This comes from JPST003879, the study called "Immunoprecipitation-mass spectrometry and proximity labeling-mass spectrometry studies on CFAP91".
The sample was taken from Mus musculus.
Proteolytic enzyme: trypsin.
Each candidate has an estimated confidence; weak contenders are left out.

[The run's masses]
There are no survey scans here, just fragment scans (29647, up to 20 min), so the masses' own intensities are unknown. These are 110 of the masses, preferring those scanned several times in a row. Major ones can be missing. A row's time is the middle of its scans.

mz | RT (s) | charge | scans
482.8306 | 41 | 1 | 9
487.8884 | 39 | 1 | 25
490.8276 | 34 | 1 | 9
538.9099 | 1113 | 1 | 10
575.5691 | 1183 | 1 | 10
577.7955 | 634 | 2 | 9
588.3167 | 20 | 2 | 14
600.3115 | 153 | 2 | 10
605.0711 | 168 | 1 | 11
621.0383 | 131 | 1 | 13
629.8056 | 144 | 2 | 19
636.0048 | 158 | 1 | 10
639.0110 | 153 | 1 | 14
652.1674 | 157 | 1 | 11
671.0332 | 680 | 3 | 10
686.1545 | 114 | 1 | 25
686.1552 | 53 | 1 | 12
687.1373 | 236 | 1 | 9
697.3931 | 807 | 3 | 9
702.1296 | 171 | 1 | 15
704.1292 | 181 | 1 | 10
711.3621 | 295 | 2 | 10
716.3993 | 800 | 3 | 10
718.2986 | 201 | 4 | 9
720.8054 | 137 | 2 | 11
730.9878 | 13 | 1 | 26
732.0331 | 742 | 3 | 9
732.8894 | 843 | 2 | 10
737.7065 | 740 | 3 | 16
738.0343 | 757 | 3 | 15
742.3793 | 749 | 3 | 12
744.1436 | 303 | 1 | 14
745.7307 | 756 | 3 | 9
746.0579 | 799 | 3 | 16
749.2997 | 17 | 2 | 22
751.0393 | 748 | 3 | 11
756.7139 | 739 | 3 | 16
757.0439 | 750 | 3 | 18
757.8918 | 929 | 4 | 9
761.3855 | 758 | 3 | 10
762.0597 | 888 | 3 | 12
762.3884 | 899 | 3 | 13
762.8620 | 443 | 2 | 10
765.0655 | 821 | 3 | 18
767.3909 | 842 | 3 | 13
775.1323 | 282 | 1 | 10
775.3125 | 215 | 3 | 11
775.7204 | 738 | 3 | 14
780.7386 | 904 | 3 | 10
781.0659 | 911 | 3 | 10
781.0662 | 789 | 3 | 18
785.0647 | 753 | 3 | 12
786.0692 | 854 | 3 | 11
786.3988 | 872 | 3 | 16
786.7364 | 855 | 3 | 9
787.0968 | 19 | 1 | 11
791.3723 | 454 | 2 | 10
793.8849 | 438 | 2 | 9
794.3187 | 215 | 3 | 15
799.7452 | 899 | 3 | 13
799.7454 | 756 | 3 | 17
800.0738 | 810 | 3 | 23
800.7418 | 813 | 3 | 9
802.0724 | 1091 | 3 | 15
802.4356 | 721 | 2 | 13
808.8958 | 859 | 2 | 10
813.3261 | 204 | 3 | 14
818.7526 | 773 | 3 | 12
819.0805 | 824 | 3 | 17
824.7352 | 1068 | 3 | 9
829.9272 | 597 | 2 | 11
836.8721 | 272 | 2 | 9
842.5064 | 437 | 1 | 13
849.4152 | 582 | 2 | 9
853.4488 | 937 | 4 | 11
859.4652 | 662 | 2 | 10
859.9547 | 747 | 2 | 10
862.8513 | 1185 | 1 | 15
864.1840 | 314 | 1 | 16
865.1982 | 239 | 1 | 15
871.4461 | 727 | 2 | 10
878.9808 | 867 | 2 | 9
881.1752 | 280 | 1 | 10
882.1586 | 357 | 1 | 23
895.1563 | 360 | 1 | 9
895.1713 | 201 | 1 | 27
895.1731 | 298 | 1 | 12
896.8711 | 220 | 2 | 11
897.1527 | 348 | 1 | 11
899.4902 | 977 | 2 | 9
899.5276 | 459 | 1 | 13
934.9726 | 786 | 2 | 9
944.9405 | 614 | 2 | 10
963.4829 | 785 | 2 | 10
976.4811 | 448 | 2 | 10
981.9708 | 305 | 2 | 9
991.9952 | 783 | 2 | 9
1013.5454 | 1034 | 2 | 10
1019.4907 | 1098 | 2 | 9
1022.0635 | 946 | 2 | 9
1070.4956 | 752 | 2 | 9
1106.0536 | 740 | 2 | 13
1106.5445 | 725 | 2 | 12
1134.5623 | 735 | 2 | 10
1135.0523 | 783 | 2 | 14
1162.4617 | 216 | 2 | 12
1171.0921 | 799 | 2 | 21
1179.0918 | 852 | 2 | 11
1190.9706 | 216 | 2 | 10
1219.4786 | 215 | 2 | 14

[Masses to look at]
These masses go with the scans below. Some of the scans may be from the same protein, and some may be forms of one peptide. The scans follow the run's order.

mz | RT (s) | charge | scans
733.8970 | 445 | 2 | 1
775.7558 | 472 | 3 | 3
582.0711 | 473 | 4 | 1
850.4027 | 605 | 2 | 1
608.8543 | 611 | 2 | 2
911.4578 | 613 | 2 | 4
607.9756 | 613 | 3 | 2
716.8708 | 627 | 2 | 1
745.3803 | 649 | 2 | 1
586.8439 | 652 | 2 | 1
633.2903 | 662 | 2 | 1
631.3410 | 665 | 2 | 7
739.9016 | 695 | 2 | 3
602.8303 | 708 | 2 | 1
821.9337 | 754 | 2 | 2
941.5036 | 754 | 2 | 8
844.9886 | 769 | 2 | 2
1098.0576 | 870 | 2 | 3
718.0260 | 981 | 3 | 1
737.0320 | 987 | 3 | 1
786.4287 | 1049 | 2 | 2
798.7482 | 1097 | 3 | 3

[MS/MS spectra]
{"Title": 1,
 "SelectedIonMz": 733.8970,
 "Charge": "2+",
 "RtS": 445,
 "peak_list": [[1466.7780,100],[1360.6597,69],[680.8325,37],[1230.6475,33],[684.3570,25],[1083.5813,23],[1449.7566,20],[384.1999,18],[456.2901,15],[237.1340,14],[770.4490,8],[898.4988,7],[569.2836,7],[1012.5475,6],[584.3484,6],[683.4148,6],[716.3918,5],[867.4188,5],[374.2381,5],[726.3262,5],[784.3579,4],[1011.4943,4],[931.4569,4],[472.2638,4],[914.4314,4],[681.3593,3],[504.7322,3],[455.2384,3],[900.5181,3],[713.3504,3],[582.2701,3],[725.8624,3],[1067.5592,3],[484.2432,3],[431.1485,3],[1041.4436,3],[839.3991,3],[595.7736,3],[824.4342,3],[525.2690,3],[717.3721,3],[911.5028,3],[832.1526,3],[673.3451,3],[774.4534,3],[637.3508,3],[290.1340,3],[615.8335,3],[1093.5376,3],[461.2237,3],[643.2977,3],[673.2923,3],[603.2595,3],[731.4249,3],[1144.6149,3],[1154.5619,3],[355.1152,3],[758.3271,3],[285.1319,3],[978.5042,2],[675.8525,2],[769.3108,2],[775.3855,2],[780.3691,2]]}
Identified fragments:
y4: 456.2901
y5: 584.3484
y6: 683.4148
y7: 770.4490
y8: 898.4988
y9: 1012.5475
y10: 1083.5813
y11: 1230.6475
y11++: 615.8335
y12++: 684.3570
b2: 237.1340
b3: 384.1999
b4: 455.2384
b5: 569.2836
b7: 784.3579
b9: 1011.4943
y12-NH3++: 675.8525
parent: 1466.7780
Rank 1: VHFANQSVQPLAR
Est. probability: 0.99

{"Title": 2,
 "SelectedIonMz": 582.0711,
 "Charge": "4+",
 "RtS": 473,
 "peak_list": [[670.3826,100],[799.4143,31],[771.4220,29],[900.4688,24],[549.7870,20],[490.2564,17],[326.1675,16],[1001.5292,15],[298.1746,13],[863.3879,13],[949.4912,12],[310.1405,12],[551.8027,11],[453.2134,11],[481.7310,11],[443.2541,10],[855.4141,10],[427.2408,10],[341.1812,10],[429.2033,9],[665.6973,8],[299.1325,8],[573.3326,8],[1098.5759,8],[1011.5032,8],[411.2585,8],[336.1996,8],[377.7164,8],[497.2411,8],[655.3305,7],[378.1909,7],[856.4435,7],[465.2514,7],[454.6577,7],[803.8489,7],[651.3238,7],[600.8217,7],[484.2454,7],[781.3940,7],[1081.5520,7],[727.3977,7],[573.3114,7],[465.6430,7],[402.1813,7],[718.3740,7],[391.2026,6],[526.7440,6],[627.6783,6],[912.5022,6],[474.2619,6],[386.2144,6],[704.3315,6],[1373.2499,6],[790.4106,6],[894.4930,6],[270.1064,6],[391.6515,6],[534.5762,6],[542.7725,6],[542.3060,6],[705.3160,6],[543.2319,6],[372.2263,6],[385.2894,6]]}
Identified fragments:
y5: 573.3326
y6: 670.3826
y7: 771.4220
y7++: 386.2144
y8: 900.4688
y9: 1001.5292
y10: 1098.5759
y10++: 549.7870
b8: 912.5022
y10-NH3: 1081.5520
b3-H2O: 298.1746
b4-H2O: 411.2585
b8-H2O: 894.4930
int. PNS: 299.1325
Rank 1: LTTLPEKEITTPTETPNSKPK
Est. probability: 0.90

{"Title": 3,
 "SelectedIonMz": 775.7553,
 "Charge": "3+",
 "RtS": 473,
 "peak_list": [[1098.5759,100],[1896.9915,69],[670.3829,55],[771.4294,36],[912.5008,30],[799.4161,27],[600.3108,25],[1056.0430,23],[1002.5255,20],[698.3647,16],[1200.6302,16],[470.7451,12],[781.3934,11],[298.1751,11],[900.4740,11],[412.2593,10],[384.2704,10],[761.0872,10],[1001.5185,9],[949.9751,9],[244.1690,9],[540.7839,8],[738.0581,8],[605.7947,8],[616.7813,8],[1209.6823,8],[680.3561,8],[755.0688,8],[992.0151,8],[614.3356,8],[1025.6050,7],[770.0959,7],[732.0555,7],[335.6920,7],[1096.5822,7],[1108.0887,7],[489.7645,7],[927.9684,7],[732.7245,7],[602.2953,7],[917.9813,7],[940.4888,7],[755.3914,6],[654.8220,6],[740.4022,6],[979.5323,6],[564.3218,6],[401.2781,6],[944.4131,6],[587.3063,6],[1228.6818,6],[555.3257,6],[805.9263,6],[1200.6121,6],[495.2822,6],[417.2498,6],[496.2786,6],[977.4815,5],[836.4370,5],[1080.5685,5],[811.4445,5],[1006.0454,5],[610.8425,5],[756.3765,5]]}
The same neutral mass as scan 2, at another charge and at about the same time. Recurring here: that scan's b8, y6, y7, y8, y9 and y10.
Identified fragments:
y2: 244.1690
y6: 670.3829
y6++: 335.6920
y7: 771.4294
y8: 900.4740
y9: 1001.5185
y10: 1098.5759
y11++: 600.3108
y17: 1896.9915
y19++: 1056.0430
y20+++: 738.0581
b8: 912.5008
b9: 1025.6050
b11++: 614.3356
b18++: 977.4815
y5-H2O: 555.3257
y10-H2O: 1080.5685
y10-H2O++: 540.7839
y13-H2O++: 698.3647
y17-NH3++: 940.4888
b3-H2O: 298.1751
b11-H2O: 1209.6823
Rank 1: LTTLPEKEITTPTETPNSKPK
Est. probability: 0.99

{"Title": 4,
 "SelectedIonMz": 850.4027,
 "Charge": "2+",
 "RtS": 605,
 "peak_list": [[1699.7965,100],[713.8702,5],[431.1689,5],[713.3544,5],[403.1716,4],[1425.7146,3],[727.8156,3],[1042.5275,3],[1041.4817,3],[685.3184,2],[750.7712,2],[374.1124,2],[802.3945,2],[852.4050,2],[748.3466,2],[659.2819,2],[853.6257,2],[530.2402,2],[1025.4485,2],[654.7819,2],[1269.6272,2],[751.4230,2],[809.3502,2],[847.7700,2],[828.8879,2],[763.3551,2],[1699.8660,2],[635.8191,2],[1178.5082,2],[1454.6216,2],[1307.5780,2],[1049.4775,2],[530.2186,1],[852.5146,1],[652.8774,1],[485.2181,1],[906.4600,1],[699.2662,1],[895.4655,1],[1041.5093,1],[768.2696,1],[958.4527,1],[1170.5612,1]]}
Identified fragments:
y8: 1041.5093
y9: 1170.5612
y10: 1269.6272
y12: 1425.7146
y12++: 713.3544
b4: 431.1689
b5: 530.2402
b6: 659.2819
b9: 1049.4775
b10: 1178.5082
b11: 1307.5780
b12: 1454.6216
b12++: 727.8156
y6-H2O: 748.3466
a4: 403.1716
parent: 1699.7965
Rank 1: [Carbamidomethyl]-GC[Carbamidomethyl]GVVEFKDEEFVK
Est. probability: 0.70

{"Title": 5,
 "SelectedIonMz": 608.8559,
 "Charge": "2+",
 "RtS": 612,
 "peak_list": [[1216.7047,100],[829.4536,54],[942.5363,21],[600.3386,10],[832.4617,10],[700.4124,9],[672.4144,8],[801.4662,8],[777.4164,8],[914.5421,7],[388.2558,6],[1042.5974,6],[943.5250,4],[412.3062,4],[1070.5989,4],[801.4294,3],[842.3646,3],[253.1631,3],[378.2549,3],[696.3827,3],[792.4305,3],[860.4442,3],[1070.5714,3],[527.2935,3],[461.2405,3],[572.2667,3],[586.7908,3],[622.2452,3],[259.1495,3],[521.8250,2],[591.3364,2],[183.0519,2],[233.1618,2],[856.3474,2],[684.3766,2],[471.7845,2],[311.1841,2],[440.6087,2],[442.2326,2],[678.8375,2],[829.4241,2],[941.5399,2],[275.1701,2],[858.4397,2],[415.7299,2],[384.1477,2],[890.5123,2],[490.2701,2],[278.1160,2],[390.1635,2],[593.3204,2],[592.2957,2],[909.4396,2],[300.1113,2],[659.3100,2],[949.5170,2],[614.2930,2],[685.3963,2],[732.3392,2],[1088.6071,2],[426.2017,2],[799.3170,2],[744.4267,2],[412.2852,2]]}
Identified fragments: -
Rank 1: none found

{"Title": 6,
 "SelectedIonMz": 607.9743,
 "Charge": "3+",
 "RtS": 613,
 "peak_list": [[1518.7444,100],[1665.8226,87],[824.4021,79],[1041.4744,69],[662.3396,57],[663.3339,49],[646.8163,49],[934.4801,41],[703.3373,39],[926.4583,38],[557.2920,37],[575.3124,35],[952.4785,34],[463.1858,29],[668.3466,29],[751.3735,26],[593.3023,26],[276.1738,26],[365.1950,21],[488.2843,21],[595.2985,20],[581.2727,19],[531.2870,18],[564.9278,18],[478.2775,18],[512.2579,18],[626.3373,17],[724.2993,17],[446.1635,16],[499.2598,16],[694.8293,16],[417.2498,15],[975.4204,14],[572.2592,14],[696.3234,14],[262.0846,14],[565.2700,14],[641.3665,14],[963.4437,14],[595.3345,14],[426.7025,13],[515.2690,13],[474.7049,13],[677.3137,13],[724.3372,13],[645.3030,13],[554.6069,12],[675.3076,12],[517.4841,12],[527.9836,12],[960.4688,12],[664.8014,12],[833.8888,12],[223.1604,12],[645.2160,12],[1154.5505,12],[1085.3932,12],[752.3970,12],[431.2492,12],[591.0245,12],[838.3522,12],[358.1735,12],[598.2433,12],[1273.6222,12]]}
Identified fragments:
y5: 488.2843
y6: 575.3124
y7: 662.3396
y9: 926.4583
y10: 1041.4744
y11: 1154.5505
y13++: 703.3373
y14: 1518.7444
y15: 1665.8226
b3: 417.2498
b4: 531.2870
b5: 668.3466
b8++: 499.2598
b12++: 696.3234
y6-H2O: 557.2920
y12-H2O: 1273.6222
y13-NH3++: 694.8293
y14-NH3++: 751.3735
y15-H2O++: 824.4021
a2: 276.1738
int. INHL: 478.2775
int. FINH: 512.2579
Rank 1: [Carbamidomethyl]-VFINHLDTYSSGNIGK
Est. probability: 0.90

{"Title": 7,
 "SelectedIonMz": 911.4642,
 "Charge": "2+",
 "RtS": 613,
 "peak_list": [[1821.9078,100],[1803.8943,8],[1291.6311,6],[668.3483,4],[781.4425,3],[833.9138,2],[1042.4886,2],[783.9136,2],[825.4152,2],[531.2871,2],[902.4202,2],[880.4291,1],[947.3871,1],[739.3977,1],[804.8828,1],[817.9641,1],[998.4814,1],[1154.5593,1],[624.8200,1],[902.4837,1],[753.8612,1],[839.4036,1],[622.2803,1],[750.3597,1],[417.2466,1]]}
Identified fragments:
y8: 825.4152
y11: 1154.5593
y12: 1291.6311
b3: 417.2466
b4: 531.2871
b5: 668.3483
b6: 781.4425
parent: 1821.9078
Rank 1: [Carbamidomethyl]-VFINHLDTYSSGNIGK
Est. probability: 0.35

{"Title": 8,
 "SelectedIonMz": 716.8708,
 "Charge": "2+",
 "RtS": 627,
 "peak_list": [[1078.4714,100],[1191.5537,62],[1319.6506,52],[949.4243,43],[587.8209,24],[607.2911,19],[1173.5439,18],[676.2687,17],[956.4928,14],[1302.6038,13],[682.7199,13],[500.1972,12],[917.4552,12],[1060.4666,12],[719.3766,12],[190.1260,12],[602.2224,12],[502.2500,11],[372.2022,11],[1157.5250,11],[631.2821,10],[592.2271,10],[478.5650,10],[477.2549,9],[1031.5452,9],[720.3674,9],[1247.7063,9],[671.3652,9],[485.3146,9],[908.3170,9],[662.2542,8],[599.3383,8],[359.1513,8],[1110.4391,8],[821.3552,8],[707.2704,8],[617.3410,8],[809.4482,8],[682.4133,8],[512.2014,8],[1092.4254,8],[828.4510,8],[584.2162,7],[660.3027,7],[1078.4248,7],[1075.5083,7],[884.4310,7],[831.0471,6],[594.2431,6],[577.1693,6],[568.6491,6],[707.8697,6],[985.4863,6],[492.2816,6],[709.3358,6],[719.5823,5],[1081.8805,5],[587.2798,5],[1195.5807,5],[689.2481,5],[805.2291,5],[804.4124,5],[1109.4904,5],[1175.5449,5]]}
Identified fragments:
y4: 477.2549
y6: 719.3766
y8: 949.4243
y9: 1078.4714
y10: 1191.5537
y11: 1319.6506
b5: 599.3383
b8: 956.4928
b10: 1173.5439
b10++: 587.2798
y9-H2O: 1060.4666
b7-H2O: 809.4482
parent-H2O++: 707.8697
Rank 1: LKLEDDIEGC[Carbamidomethyl]LK
Est. probability: 0.99

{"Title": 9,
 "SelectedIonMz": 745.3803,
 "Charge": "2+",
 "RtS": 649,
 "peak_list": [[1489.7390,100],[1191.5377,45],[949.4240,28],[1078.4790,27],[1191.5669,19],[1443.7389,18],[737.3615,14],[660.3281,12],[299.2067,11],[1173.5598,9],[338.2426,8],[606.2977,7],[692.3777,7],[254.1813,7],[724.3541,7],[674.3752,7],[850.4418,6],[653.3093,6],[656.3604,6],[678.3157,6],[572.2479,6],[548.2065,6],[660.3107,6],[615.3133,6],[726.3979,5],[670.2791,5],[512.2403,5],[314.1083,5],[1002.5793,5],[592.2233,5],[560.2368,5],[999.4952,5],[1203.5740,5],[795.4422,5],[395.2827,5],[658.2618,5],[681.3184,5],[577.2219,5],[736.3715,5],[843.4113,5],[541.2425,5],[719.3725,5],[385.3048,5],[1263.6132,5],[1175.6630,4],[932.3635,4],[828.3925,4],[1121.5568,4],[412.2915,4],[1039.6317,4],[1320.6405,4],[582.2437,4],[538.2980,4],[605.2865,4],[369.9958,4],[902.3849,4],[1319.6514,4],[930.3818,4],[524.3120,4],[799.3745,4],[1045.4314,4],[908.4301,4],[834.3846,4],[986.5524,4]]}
Compared with scan 8, this peptide measures about 57.02 Da heavier. The peaks in common include that scan's y6, y8, y9, y10 and y11. Shifted by that mass: that scan's b5 to 656.3604.
Identified fragments:
y5: 606.2977
y6: 719.3725
y8: 949.4240
y9: 1078.4790
y10: 1191.5669
y11: 1319.6514
y11++: 660.3281
b2: 299.2067
b3: 412.2915
b5: 656.3604
y10-H2O: 1173.5598
b4-NH3: 524.3120
parent-H2O++: 736.3715
Rank 1: [Carbamidomethyl]-LKLEDDIEGC[Carbamidomethyl]LK
Est. probability: 0.85

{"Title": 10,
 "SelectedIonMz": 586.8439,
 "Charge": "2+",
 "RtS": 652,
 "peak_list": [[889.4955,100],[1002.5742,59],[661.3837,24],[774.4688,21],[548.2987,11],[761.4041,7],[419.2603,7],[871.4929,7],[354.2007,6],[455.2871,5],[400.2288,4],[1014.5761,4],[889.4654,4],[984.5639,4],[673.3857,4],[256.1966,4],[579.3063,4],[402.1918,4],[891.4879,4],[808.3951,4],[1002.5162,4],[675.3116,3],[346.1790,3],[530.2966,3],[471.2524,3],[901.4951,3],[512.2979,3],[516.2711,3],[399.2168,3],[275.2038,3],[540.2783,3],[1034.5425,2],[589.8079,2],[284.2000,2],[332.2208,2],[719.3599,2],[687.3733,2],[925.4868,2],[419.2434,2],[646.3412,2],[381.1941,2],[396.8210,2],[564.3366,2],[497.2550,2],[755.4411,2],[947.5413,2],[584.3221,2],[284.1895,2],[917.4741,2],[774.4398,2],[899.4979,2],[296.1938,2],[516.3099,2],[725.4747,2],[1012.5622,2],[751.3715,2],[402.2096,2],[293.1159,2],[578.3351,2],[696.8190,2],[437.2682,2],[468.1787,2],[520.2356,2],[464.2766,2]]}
Identified fragments:
y2: 275.2038
y3: 332.2208
y4: 419.2603
y5: 548.2987
y6: 661.3837
y7: 774.4688
y8: 889.4955
y9: 1002.5742
b2: 284.2000
b3: 399.2168
b4: 512.2979
y5-H2O: 530.2966
y8-H2O: 871.4929
y9-H2O: 984.5639
a2: 256.1966
parent-NH3++: 578.3351
Rank 1: [Carbamidomethyl]-ILDLIESGKK
Est. probability: 0.85

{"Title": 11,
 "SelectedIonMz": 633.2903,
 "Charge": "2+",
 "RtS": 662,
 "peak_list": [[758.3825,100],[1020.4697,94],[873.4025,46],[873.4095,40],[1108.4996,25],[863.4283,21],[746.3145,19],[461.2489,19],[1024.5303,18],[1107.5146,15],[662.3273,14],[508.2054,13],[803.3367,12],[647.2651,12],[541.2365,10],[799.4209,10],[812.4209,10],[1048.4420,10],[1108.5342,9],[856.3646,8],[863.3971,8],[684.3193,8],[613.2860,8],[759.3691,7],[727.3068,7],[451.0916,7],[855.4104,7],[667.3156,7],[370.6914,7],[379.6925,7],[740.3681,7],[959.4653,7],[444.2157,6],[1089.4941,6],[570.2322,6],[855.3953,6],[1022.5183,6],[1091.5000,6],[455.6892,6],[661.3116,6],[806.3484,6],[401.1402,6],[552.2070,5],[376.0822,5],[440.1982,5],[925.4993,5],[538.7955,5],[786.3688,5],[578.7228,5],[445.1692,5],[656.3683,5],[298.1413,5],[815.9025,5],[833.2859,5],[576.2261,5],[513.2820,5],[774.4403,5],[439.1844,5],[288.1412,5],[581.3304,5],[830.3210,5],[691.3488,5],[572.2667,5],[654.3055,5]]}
Identified fragments:
y4: 461.2489
y7: 758.3825
y7++: 379.6925
y8: 873.4095
y9: 1020.4697
y10: 1107.5146
b4: 508.2054
b9: 1048.4420
y4-NH3: 444.2157
y7-H2O: 740.3681
y7-H2O++: 370.6914
y8-H2O: 855.3953
y10-H2O: 1089.4941
int. PAE: 298.1413
int. PAEWG: 541.2365
Rank 1: [Carbamidomethyl]-TSFDPAEWGAK
Est. probability: 0.85

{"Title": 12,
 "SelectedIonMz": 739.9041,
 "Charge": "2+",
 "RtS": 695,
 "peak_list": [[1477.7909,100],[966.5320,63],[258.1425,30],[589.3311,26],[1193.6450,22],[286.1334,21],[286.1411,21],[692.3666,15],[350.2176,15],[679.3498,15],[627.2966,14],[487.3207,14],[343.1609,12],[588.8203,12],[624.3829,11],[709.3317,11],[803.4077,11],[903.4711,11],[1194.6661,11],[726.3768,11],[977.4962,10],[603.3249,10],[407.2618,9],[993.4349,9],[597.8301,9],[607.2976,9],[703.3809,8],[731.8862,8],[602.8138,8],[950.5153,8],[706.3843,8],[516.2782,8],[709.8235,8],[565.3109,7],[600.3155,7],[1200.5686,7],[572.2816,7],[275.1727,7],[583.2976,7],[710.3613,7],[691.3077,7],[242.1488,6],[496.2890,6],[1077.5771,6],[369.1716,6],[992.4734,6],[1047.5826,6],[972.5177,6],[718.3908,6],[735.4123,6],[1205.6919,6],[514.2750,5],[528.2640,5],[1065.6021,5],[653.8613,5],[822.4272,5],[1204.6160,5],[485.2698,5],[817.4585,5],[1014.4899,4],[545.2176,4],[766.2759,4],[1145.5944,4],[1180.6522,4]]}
Identified fragments:
y2: 275.1727
y4: 487.3207
y5: 624.3829
y8: 966.5320
y9: 1065.6021
y10: 1193.6450
b2: 286.1411
b6: 726.3768
b8: 992.4734
b10: 1204.6160
b10++: 602.8138
y6-H2O: 735.4123
y9-H2O: 1047.5826
y10-NH3++: 588.8203
a2: 258.1425
int. NVE: 343.1609
int. HLV: 350.2176
Rank 1: [Carbamidomethyl]-DLQVNVEHLVQK
Est. probability: 0.70

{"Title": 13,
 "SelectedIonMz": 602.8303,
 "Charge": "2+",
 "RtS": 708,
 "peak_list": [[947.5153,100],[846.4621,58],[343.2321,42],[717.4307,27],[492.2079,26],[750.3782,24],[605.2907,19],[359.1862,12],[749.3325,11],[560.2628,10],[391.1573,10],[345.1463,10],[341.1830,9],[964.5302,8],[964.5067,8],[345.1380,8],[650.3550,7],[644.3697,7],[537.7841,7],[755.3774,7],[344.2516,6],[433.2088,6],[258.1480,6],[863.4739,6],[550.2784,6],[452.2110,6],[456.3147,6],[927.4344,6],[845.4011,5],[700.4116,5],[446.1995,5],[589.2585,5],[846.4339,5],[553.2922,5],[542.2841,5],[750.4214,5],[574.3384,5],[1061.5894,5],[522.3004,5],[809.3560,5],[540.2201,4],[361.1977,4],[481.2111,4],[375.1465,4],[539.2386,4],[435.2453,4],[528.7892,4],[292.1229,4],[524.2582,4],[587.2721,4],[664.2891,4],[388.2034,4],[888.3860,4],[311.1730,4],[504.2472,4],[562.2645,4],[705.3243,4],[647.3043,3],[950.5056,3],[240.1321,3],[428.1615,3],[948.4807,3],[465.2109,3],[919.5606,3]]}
Identified fragments:
y3: 343.2321
y4: 456.3147
y6: 717.4307
y7: 846.4621
y8: 947.5153
b3: 258.1480
b4: 359.1862
b7: 749.3325
y6-NH3: 700.4116
y9-NH3++: 522.3004
b3-H2O: 240.1321
b4-H2O: 341.1830
b8-NH3: 845.4011
int. TEN: 345.1380
int. ENF: 391.1573
int. TENF: 492.2079
Rank 1: GSITENFIPVK
Est. probability: 0.99

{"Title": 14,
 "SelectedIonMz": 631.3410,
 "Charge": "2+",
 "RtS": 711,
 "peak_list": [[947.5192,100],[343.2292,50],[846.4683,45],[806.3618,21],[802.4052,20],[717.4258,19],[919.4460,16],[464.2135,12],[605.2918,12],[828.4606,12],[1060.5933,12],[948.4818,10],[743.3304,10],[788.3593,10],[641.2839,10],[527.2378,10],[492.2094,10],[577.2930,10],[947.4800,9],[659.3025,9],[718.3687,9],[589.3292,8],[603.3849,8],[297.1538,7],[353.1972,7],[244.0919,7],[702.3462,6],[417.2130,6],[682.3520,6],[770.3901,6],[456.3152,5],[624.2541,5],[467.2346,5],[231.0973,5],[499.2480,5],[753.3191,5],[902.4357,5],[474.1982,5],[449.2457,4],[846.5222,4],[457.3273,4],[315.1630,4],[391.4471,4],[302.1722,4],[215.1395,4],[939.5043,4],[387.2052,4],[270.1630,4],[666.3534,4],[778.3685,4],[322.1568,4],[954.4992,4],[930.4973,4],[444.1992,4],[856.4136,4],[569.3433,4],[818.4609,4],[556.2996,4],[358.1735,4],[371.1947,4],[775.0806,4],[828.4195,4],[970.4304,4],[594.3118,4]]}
Compared with scan 13, the neutral mass is about 57.02 Da heavier. Shared peaks include scan 13's y3, y4, y6, y7 and y8. Shifted by that mass: scan 13's b3 to 315.1630, b7 to 806.3618.
Identified fragments:
y3: 343.2292
y4: 456.3152
y5: 603.3849
y6: 717.4258
y7: 846.4683
y8: 947.5192
y9: 1060.5933
b3: 315.1630
b6: 659.3025
b7: 806.3618
b8: 919.4460
y7-H2O: 828.4606
y8-NH3: 930.4973
b3-H2O: 297.1538
b5-H2O: 527.2378
b6-H2O: 641.2839
b7-H2O: 788.3593
b8-NH3: 902.4357
a7: 778.3685
int. IT: 215.1395
int. TE: 231.0973
int. EN: 244.0919
int. TENF: 492.2094
Rank 1: [Carbamidomethyl]-GSITENFIPVK
Est. probability: 0.70

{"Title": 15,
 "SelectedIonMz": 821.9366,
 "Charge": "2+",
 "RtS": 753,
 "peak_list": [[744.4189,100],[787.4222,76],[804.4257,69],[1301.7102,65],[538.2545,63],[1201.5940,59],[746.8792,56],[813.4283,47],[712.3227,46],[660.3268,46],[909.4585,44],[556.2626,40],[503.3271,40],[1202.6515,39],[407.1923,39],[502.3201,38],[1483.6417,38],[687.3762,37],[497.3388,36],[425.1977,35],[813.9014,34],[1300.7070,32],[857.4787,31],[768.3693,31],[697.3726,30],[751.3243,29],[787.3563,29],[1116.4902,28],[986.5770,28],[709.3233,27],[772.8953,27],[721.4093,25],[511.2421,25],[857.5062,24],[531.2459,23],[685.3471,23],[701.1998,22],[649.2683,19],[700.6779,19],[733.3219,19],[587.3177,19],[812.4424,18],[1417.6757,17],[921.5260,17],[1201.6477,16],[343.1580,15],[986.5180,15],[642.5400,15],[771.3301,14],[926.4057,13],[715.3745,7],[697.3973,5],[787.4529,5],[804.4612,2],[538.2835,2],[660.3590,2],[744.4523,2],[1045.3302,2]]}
Identified fragments:
y4: 502.3201
y6: 744.4189
y7: 857.5062
y10: 1201.6477
y11: 1300.7070
y12++: 715.3745
b3: 343.1580
b5: 556.2626
b4-NH3: 425.1977
b5-H2O: 538.2545
parent-NH3++: 813.4283
Rank 1: VNEVNTEINQLIEK
Est. probability: 0.99

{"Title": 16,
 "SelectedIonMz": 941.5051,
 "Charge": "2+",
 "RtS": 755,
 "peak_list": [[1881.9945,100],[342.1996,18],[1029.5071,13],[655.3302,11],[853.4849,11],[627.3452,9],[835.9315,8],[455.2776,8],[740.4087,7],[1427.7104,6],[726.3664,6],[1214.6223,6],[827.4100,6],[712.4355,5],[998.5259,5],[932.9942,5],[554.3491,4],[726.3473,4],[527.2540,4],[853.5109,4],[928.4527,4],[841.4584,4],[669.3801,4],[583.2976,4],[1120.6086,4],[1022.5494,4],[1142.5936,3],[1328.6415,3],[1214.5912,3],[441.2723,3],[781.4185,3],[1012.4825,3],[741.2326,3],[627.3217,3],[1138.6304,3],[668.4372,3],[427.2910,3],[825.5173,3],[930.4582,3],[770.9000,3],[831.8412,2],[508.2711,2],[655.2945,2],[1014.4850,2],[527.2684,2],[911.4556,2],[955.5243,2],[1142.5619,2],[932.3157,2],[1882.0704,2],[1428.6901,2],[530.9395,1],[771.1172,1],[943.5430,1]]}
Identified fragments:
y4: 527.2684
y5: 655.3302
y6: 726.3664
y7: 827.4100
y8: 928.4527
y9: 1029.5071
y10: 1142.5936
y12: 1328.6415
y13: 1427.7104
y14++: 770.9000
b3: 342.1996
b4: 455.2776
b5: 554.3491
b6: 669.3801
b7: 740.4087
b8: 853.5109
y9-NH3: 1012.4825
b11-H2O: 1138.6304
b15-H2O++: 781.4185
a4: 427.2910
parent-NH3++: 932.9942
parent: 1881.9945
Rank 1: IVEIVDAITTTAQSHQR
Est. probability: 0.99

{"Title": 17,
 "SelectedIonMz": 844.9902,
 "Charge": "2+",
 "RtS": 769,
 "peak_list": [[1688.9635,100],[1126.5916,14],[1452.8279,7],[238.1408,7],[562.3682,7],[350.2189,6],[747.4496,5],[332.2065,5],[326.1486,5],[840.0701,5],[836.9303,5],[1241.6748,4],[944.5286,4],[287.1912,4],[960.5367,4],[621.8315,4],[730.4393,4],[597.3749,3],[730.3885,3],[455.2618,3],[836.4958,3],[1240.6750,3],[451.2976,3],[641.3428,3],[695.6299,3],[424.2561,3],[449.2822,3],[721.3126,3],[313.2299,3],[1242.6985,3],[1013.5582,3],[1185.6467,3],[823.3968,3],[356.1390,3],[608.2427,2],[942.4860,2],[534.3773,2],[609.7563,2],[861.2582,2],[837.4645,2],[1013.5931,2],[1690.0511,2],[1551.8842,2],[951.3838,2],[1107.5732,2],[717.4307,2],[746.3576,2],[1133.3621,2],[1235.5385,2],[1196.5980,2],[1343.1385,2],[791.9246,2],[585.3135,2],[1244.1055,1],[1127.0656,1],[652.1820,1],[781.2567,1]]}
Identified fragments:
y6: 730.4393
y9: 1013.5582
y11: 1240.6750
y13: 1452.8279
y14: 1551.8842
b3: 350.2189
b4: 449.2822
b5: 562.3682
b7: 747.4496
b3-H2O: 332.2065
b9-NH3: 942.4860
parent: 1688.9635
y11 isotope: 1241.6748
Rank 1: HVIVLNAPDTVLIER
Est. probability: 0.99

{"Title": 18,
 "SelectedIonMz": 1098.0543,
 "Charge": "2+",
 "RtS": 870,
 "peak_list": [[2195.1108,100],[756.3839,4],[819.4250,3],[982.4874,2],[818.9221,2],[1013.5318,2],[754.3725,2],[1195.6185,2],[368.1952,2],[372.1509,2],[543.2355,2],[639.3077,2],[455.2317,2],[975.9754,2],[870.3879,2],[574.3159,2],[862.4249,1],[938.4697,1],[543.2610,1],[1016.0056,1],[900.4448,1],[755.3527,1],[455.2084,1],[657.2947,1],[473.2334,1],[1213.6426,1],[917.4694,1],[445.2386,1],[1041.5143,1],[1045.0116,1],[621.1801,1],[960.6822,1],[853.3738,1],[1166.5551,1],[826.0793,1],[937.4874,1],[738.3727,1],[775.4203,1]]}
Identified fragments:
y7: 754.3725
y9: 982.4874
y21++: 1041.5143
b5: 473.2334
b8: 756.3839
b11: 1013.5318
b13: 1213.6426
b4-H2O: 368.1952
b5-H2O: 455.2317
b6-NH3: 543.2355
b7-H2O: 639.3077
b8-H2O: 738.3727
b13-H2O: 1195.6185
a5: 445.2386
parent: 2195.1108
Rank 1: IGNTSSPVGTVSLIDFSSNTAK
Est. probability: 0.90

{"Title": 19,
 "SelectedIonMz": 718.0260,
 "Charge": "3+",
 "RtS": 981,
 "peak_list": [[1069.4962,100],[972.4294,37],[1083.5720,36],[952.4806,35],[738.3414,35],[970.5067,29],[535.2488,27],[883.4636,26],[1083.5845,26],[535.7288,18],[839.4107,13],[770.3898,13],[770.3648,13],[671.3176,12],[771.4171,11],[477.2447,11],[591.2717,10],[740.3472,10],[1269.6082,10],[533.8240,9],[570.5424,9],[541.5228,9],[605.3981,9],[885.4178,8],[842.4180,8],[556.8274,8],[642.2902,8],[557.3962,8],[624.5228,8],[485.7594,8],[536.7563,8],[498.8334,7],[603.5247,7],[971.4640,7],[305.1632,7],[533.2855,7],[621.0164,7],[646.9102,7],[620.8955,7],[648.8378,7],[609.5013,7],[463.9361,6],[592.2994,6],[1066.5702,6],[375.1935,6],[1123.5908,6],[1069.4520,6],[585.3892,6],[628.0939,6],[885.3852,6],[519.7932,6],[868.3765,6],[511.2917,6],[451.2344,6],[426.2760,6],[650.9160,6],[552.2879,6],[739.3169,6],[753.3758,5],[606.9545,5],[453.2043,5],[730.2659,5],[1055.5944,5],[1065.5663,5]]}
Identified fragments:
y3: 375.1935
y5: 591.2717
y6: 738.3414
y7: 885.4178
y8: 972.4294
y9: 1069.4962
y9++: 535.2488
y11: 1269.6082
b5: 511.2917
b6: 671.3176
b7: 770.3898
b8: 883.4636
b9: 970.5067
b9++: 485.7594
b10: 1083.5845
y7-NH3: 868.3765
b9-H2O: 952.4806
b9-NH3++: 477.2447
b10-H2O: 1065.5663
b10-NH3: 1066.5702
b10-H2O++: 533.2855
a10: 1055.5944
int. PVADC[Carbamidomethyl]V: 642.2902
Rank 1: KPVADC[Carbamidomethyl]VISIPSFFTDAER
Est. probability: 0.99

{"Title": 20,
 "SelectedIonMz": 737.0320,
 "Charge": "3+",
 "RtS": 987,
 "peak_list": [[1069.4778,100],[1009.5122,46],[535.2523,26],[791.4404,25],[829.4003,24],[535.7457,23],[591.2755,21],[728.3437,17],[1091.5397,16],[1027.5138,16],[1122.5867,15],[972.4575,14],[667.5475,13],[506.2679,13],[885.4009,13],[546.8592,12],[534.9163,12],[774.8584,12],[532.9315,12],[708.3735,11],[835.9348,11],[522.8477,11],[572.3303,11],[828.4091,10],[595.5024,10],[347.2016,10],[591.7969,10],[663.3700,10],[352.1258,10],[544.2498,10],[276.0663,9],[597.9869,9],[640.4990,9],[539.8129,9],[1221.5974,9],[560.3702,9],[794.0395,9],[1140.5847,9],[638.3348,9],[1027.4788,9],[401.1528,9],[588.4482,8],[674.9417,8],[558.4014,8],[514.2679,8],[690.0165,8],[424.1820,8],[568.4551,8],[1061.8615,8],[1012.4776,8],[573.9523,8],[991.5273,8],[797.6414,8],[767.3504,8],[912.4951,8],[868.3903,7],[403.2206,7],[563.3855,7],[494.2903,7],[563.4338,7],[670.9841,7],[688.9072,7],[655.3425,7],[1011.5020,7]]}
Identified fragments:
y5: 591.2755
y7: 885.4009
y8: 972.4575
y9: 1069.4778
y9++: 535.2523
y10++: 591.7969
y18++: 1012.4776
b6: 728.3437
b9: 1027.5138
b9++: 514.2679
y7-NH3: 868.3903
b9-H2O: 1009.5122
b10-H2O: 1122.5867
Rank 1: [Carbamidomethyl]-KPVADC[Carbamidomethyl]VISIPSFFTDAER
Est. probability: 0.20
Other candidates: KPVAD[Carbamidomethyl]C[Carbamidomethyl]VISIPSFFTDAER (0.05)
Same sequence; the site is what is uncertain.

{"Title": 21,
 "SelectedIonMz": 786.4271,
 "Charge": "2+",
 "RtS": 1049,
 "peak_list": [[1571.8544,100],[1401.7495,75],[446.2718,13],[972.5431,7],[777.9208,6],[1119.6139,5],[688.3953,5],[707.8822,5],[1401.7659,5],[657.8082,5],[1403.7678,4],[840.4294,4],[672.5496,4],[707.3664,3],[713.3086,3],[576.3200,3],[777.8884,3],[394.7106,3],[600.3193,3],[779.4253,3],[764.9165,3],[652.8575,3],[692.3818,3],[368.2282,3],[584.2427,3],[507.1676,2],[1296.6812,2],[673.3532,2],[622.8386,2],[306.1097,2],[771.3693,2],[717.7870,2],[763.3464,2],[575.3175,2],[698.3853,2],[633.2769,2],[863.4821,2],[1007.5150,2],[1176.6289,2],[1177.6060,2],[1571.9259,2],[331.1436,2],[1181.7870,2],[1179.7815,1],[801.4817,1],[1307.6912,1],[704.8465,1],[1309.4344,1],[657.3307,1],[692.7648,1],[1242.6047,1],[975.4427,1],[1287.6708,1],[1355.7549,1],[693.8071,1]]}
Identified fragments:
y4: 446.2718
y5: 575.3175
y6: 688.3953
y7: 801.4817
y9: 972.5431
y10: 1119.6139
y11: 1176.6289
y12++: 652.8575
y13: 1401.7495
b5: 600.3193
b6: 657.3307
b7: 771.3693
b12: 1296.6812
y12-NH3: 1287.6708
y13-H2O++: 692.3818
a3: 368.2282
parent-NH3++: 777.9208
parent: 1571.8544
Rank 1: [Carbamidomethyl]-IPQGFGNLLEGLTR
Est. probability: 0.90

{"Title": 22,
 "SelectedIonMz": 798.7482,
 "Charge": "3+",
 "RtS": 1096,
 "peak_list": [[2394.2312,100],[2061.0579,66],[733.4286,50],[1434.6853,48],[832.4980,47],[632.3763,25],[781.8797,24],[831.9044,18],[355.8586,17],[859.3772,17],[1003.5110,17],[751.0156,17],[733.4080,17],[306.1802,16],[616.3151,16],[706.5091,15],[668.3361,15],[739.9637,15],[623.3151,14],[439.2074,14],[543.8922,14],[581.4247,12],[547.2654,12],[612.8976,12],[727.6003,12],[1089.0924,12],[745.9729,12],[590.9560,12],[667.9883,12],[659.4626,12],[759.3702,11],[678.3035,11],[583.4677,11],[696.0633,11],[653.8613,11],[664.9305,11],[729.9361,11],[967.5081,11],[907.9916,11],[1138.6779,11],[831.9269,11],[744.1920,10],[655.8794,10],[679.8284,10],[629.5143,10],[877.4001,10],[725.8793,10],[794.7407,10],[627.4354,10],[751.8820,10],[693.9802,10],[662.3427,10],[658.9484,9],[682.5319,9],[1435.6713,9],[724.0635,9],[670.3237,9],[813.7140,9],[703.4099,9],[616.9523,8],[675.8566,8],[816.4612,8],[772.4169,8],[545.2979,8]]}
Identified fragments:
y6: 632.3763
y7: 733.4286
y8: 832.4980
y10++: 545.2979
y18: 2061.0579
b6: 877.4001
b6++: 439.2074
b11: 1434.6853
b12++: 781.8797
a2: 306.1802
parent: 2394.2312
Rank 1: [Carbamidomethyl]-YLEEERPFAIEQVTGMLLAK
Est. probability: 0.35

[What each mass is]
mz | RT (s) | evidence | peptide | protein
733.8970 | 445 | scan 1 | VHFANQSVQPLAR | Cfap36
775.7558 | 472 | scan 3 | LTTLPEKEITTPTETPNSKPK | Cabs1
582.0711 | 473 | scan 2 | LTTLPEKEITTPTETPNSKPK | Cabs1
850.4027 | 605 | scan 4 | [Carbamidomethyl]-GC[Carbamidomethyl]GVVEFKDEEFVK (uncertain) | Myef2, if the peptide is right
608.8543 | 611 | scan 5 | no label | -
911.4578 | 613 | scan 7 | [Carbamidomethyl]-VFINHLDTYSSGNIGK (only a guess) | Ak7, if the peptide is right
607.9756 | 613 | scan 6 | [Carbamidomethyl]-VFINHLDTYSSGNIGK | Ak7
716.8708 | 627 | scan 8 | LKLEDDIEGC[Carbamidomethyl]LK | Cabs1
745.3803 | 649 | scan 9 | [Carbamidomethyl]-LKLEDDIEGC[Carbamidomethyl]LK | Cabs1
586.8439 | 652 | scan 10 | [Carbamidomethyl]-ILDLIESGKK | Aldh1a1
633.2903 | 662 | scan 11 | [Carbamidomethyl]-TSFDPAEWGAK | Spa17
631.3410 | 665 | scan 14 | [Carbamidomethyl]-GSITENFIPVK (uncertain) | Cabs1, if the peptide is right
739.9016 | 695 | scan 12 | [Carbamidomethyl]-DLQVNVEHLVQK (uncertain) | Pfkm, if the peptide is right
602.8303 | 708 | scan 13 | GSITENFIPVK | Cabs1
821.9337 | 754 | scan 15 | VNEVNTEINQLIEK | Ift81
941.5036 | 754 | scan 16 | IVEIVDAITTTAQSHQR | Pfkm
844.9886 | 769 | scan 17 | HVIVLNAPDTVLIER | Ak8
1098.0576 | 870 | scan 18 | IGNTSSPVGTVSLIDFSSNTAK | Cabs1
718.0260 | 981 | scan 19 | KPVADC[Carbamidomethyl]VISIPSFFTDAER | Hspa4l
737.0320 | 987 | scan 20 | [Carbamidomethyl]-KPVADC[Carbamidomethyl]VISIPSFFTDAER (only a guess) | Hspa4l, if the peptide is right
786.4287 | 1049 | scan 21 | [Carbamidomethyl]-IPQGFGNLLEGLTR | Spa17
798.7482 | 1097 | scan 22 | [Carbamidomethyl]-YLEEERPFAIEQVTGMLLAK (only a guess) | Hspa4l, if the peptide is right

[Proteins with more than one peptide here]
- Scans 2, 3, 8, 9, 13 and 18: 4 peptides of Calcium-binding and spermatid-specific protein 1 (Cabs1, Q8C633). These scans cover residues 74-139 of its 391 residues. Scan 14 may belong here too.
- Scans 11 and 21: 2 peptides of Sperm surface protein Sp17 (Spa17, Q62252). These scans cover residues 12-25 and 53-63 of its 149 residues.